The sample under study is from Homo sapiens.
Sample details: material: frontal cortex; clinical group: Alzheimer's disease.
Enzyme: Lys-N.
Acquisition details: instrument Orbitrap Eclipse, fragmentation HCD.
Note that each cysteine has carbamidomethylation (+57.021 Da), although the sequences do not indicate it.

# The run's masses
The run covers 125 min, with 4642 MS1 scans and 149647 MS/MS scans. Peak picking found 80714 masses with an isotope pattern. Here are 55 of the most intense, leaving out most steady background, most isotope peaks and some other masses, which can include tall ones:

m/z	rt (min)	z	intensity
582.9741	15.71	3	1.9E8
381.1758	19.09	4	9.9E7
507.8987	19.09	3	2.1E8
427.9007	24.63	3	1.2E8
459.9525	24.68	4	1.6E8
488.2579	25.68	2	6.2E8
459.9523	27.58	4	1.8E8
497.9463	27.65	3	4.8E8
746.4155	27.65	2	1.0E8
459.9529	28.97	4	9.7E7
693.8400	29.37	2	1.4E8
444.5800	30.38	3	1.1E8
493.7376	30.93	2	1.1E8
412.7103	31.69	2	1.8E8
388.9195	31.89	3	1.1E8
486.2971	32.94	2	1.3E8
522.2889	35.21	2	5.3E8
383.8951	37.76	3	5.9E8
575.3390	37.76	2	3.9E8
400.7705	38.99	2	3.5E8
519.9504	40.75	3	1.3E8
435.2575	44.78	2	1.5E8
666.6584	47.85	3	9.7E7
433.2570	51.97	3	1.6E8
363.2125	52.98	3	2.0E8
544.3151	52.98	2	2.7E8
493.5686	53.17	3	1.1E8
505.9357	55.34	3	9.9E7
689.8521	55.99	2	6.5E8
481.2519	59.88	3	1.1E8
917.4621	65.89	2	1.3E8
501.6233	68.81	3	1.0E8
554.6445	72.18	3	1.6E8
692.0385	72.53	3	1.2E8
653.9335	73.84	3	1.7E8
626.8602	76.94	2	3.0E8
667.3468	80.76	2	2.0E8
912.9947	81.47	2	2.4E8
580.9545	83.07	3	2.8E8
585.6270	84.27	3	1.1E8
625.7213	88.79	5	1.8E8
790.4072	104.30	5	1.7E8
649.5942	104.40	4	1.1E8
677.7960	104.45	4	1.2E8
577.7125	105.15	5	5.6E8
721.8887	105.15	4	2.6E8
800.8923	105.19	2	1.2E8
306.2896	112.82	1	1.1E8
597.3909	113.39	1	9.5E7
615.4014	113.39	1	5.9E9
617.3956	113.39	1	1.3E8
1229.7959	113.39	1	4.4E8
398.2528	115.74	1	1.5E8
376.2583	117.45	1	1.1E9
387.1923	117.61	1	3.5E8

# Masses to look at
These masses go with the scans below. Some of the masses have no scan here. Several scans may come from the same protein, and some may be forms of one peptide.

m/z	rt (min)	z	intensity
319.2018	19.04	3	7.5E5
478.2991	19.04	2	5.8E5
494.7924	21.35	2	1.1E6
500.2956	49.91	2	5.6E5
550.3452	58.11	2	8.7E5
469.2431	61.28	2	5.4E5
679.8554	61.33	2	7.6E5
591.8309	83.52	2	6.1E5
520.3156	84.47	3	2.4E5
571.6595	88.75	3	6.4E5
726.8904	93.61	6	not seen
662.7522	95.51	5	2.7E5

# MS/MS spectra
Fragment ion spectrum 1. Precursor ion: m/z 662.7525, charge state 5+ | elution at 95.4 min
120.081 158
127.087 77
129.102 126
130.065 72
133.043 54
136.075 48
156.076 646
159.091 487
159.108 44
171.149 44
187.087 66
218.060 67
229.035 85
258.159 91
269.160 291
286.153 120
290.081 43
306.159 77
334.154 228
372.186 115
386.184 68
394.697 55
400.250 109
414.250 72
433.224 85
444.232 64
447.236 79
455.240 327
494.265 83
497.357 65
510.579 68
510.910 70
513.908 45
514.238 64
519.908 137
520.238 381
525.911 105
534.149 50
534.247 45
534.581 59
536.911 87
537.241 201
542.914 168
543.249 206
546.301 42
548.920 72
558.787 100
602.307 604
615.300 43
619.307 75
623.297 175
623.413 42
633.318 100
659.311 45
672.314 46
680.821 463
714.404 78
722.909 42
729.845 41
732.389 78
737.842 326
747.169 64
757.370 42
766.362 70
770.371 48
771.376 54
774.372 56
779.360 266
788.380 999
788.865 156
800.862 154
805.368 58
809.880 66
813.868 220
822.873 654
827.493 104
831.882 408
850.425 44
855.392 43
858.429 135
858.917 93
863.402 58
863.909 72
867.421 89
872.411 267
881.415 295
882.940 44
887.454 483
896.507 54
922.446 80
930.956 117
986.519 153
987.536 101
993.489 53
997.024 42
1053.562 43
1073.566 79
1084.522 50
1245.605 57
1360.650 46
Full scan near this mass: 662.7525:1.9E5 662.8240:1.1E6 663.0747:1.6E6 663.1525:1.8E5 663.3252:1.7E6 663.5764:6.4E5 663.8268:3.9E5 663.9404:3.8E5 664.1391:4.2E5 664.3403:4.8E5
Peak identities:
- y7+, 922.446
- y8+ +A, 993.489
- y10++ +PL, 602.307
- b8+, 858.429
- b10+ +PE, 1084.522
- b18++, 997.024
- b19++ +L, 1053.562
- y6-H2O+, 757.370
- Imm-F, 120.081
- Imm-C(cam), 133.043
Peptide call: KNRSSAVDPEPQVKLEDVLPLAFTRLCEP at M+1
P(correct): 0.60

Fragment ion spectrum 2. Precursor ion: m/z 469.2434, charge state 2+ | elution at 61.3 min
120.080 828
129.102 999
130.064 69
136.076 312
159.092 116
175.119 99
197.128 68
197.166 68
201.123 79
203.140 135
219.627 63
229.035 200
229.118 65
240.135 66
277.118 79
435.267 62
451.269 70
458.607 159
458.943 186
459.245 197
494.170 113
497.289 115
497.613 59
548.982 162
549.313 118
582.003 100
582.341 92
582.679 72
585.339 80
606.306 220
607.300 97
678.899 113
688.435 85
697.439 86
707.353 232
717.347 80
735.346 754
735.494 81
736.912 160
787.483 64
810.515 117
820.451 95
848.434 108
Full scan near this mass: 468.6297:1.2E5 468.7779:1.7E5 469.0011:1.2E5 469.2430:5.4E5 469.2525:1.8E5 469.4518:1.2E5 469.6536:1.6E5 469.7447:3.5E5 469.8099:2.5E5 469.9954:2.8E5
Peak identities:
- y2+ +IA, 203.140
- b4+, 459.245
- b5+ +F, 606.306
- b6+ +E, 735.346
- b7+ +I, 848.434
- b6-H2O+, 717.347
- a6+, 707.353
- internal GCFE, 494.170
- Imm-F, 120.080
Peptide call: KLGCFEIA
P(correct): 0.85

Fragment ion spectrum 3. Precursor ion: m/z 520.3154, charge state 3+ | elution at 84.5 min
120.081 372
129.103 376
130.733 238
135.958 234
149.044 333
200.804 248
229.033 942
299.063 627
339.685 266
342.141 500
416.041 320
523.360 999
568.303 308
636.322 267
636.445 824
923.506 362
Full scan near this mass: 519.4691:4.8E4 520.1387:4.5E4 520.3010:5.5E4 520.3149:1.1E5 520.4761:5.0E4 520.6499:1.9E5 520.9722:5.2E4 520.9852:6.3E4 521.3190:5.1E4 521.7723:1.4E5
Peak identities:
- y3+ +HAD, 342.141
- y5+ +LI, 568.303
- b5+, 523.360
- b6+ +I, 636.445
- y6-H2O++, 339.685
Peptide call: KALPLIVGAQLIHAD
P(correct): 0.90

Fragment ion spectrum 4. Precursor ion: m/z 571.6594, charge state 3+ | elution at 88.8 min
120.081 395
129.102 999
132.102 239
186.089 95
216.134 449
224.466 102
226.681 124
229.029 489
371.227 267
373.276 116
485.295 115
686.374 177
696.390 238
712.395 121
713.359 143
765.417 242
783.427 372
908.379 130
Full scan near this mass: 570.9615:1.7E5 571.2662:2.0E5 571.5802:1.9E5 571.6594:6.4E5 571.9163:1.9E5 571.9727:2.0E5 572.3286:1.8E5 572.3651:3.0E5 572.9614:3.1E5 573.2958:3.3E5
Peak identities:
- y1+ +I, 132.102
- y3+ +KI, 373.276
- b3+ +KEI, 371.227
- b6+ +PVE, 696.390
- b7+ +S, 783.427
- b7-H2O+, 765.417
Peptide call: KEIPVESIEEVSKII
P(correct): 0.90

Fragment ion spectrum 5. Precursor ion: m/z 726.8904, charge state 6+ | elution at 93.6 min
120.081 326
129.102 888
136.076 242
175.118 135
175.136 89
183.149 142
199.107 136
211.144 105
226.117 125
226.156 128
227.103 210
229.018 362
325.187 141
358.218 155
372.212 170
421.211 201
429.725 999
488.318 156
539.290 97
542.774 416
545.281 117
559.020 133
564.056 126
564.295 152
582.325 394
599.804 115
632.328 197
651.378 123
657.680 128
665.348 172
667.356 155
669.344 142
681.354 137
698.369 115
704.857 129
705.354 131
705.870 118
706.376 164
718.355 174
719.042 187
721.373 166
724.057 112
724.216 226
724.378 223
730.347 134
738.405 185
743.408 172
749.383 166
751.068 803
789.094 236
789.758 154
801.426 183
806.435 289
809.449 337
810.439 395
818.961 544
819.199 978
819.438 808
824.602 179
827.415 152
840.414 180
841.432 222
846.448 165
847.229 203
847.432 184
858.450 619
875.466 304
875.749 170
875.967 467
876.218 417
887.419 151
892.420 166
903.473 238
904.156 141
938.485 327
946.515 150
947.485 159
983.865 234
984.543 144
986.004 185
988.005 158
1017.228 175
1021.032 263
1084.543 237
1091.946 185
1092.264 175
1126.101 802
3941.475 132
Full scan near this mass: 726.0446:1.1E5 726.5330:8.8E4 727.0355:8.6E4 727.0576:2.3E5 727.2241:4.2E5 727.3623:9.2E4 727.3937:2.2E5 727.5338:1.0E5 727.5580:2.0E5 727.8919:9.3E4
Peak identities:
- y1+ +R, 175.118
- y4+ +SLI, 488.318
- y5+ +Y, 651.378
- y6+ +S, 738.405
- y7+ +A, 809.449
- y8+ +E, 938.485
- y10++ +PK, 582.325
- y17++, 1021.032
- y19++ +PL, 1126.101
- y19+++, 751.068
- b7+, 743.408
- b7++, 372.212
- b8+ +D, 858.450
- b8++, 429.725
- b10+ +PE, 1084.543
- b10++, 542.774
- b13++ +PQV, 704.857
- b17++, 947.485
- y12-NH3++, 718.355
- y15-NH3++, 903.473
- b2-NH3+, 226.117
- b8-NH3+, 841.432
- b8-NH3++, 421.211
- b18-H2O++, 988.005
- precursor-NH3^6, 724.057
- internal PQV, 325.187
- Imm-F, 120.081
- Imm-Y, 136.076
- b13++ isotope, 705.354
Peptide call: KNRSSAVDPEPQVKLEDVLPLAFTRLCEPKEASYSLIR
P(correct): 0.90

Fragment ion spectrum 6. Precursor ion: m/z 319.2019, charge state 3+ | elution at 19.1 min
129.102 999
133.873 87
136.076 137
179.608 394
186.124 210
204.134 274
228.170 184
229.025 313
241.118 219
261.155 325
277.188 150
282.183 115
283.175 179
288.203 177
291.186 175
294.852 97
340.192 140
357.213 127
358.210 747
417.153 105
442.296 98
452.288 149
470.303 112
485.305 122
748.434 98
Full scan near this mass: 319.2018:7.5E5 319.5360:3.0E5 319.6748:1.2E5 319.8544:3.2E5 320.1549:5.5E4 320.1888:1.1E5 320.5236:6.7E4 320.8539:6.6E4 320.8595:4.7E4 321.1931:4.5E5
Peak identities:
- y2+ +KG, 204.134
- y3+ +G, 261.155
- y4+ +P, 358.210
- y4++, 179.608
- b3+ +KEV, 357.213
- b4+ +K, 485.305
- y2-H2O+, 186.124
- b2-NH3+, 241.118
- b5-NH3++, 291.186
- internal VK, 228.170
- internal PGK, 283.175
Peptide call: KEVKLPGKG
P(correct): 0.99

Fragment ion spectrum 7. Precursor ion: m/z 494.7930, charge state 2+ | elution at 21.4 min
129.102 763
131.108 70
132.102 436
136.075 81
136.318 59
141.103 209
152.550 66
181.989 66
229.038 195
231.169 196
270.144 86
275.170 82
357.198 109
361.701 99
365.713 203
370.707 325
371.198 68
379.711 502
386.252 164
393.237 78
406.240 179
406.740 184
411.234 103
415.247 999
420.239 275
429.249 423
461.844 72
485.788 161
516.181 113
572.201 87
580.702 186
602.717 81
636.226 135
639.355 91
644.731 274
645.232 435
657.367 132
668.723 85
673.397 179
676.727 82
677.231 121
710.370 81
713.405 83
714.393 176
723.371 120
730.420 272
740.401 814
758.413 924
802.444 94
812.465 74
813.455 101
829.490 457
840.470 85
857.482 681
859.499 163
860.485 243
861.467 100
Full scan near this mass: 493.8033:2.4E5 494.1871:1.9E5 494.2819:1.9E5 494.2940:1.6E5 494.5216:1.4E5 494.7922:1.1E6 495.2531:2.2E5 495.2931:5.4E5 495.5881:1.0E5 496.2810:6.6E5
Peak identities:
- y1+ +I, 132.102
- y2+ +V, 231.169
- y8+, 860.485
- b3+ +KTR, 386.252
- b6+ +PSS, 657.367
- b7+ +T, 758.413
- b7++, 379.711
- b8+ +V, 857.482
- b8++, 429.249
- b6-H2O+, 639.355
- b7-H2O+, 740.401
- b7-H2O++, 370.707
- b7-NH3++, 371.198
- b8-H2O++, 420.239
- a7+, 730.420
- a8+, 829.490
- precursor-H2O++, 485.788
Peptide call: KTRPSSTVI
P(correct): 0.90

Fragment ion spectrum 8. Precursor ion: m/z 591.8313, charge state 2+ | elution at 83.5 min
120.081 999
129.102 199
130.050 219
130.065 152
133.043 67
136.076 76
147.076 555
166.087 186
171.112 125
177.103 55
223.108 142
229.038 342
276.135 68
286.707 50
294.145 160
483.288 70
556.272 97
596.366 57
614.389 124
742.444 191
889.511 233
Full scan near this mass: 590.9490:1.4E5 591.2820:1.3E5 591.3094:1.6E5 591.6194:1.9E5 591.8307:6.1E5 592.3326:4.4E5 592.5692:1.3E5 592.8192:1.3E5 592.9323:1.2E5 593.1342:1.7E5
Peak identities:
- y1+ +Q, 147.076
- y2+ +F, 294.145
- b6+, 614.389
- b7+ +Q, 742.444
- b8+ +F, 889.511
- y1-NH3+, 130.050
- y2-H2O+, 276.135
- b5-H2O+, 483.288
- Imm-F, 120.081
Peptide call: KSALTIQFFQ
P(correct): 0.90

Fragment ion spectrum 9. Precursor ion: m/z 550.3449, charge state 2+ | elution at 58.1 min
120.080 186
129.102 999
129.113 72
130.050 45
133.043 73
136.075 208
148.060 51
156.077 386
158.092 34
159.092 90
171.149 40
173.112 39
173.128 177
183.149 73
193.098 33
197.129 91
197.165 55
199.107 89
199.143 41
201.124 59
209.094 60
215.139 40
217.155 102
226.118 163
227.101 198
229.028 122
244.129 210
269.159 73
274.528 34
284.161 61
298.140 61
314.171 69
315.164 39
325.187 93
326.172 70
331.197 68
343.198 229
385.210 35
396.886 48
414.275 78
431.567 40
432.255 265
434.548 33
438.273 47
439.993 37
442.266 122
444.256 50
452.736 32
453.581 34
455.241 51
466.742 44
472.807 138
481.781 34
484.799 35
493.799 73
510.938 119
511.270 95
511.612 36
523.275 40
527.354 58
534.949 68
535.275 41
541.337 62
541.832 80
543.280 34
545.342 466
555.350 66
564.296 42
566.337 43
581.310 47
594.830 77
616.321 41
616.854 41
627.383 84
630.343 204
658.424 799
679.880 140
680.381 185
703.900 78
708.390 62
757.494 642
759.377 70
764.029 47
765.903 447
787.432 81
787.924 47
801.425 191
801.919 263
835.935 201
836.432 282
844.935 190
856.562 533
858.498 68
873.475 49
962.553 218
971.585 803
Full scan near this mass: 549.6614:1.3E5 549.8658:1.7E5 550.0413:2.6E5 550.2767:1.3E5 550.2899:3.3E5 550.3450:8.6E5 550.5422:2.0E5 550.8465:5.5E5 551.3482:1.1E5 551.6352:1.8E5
Peak identities:
- y4+, 432.255
- y5+ +L, 545.342
- y6+ +I, 658.424
- y7+ +V, 757.494
- y8+ +V, 856.562
- y9+ +D, 971.585
- b2+ +KD, 244.129
- b3+ +V, 343.198
- b4+ +V, 442.266
- b5+ +I, 555.350
- b9++, 484.799
- y2-H2O+, 201.124
- b2-H2O+, 226.118
- b2-NH3+, 227.101
- b3-H2O+, 325.187
- b3-NH3+, 326.172
- a5+, 527.354
- precursor-H2O++, 541.337
- precursor-NH3++, 541.832
- internal DVV, 314.171
- Imm-R, 129.113
Peptide call: KDVVILGRSL
P(correct): 0.99

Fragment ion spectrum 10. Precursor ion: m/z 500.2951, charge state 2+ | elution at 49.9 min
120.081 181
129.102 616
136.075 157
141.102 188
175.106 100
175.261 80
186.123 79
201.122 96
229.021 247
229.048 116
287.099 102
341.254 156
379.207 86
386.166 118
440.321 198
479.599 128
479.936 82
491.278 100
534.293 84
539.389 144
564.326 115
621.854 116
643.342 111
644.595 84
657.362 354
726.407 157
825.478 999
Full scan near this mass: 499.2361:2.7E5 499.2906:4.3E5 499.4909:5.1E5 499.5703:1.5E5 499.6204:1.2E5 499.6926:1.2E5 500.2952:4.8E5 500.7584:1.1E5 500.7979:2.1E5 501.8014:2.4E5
Peak identities:
- y2+ +VG, 175.106
- b3+ +KLV, 341.254
- b4+ +V, 440.321
- b5+ +V, 539.389
- b9+, 825.478
- y5-H2O+, 386.166
- internal GDGG, 287.099
Peptide call: KLVVVGDGGVG
P(correct): 0.90

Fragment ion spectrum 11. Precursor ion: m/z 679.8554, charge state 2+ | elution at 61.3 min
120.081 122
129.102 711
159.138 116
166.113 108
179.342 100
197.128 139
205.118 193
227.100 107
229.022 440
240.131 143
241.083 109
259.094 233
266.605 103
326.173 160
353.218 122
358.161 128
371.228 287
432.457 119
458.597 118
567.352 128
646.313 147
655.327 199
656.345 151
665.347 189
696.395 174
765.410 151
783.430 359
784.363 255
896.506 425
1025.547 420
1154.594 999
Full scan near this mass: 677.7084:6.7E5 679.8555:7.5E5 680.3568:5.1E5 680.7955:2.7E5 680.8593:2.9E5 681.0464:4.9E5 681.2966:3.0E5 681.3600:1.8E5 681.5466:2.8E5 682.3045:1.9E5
Compared with scan 4, the neutral mass is about 354.26 Da lighter. The peaks in common include scan 4's b3+, b6+ and b7+.
Peak identities:
- y2+ +VS, 205.118
- b3+ +KEI, 371.228
- b5+ +PV, 567.352
- b6+ +E, 696.395
- b7+ +S, 783.430
- b8+ +I, 896.506
- b9+ +E, 1025.547
- b10+ +E, 1154.594
- b2-H2O+, 240.131
- b3-H2O+, 353.218
- b7-H2O+, 765.410
- internal PV, 197.128
- internal EE-H2O, 241.083
- internal EE, 259.094
- internal PVE, 326.173
- internal EEV, 358.161
- internal PVESIE, 655.327
Peptide call: KEIPVESIEEVS
P(correct): 0.99

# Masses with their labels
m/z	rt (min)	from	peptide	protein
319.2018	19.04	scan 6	KEVKLPGKG	HP1BP3
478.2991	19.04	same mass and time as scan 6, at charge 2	KEVKLPGKG	HP1BP3
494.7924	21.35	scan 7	KTRPSSTVI	HP1BP3
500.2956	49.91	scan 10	KLVVVGDGGVG	MRAS
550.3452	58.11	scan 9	KDVVILGRSL	OGA
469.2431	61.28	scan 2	KLGCFEIA	OGA
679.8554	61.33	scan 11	KEIPVESIEEVS	OGA
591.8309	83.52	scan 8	KSALTIQFFQ	MRAS
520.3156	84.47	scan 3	KALPLIVGAQLIHAD	HP1BP3
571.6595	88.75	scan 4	KEIPVESIEEVSKII	OGA
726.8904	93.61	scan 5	KNRSSAVDPEPQVKLEDVLPLAFTRLCEPKEASYSLIR	HP1BP3
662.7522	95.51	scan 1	KNRSSAVDPEPQVKLEDVLPLAFTRLCEP at M+1 (uncertain)	HP1BP3, if the peptide is right

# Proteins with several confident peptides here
- Scans 2, 4, 9 and 11: 4 peptides of Protein O-GlcNAcase (OGA, O60502). These scans cover residues 257-271, 893-900 and 907-916 of its 916 residues.
- Scans 3, 5, 6 and 7: 4 peptides of Heterochromatin protein 1-binding protein 3 (HP1BP3, Q5SSJ5). These scans cover residues 14-28, 245-282, 508-516 and 533-541 of its 553 residues. Scan 1 may belong here too.
- Scans 8 and 10: 2 peptides of Ras-related protein M-Ras (MRAS, O14807). These scans cover residues 15-35 of its 208 residues.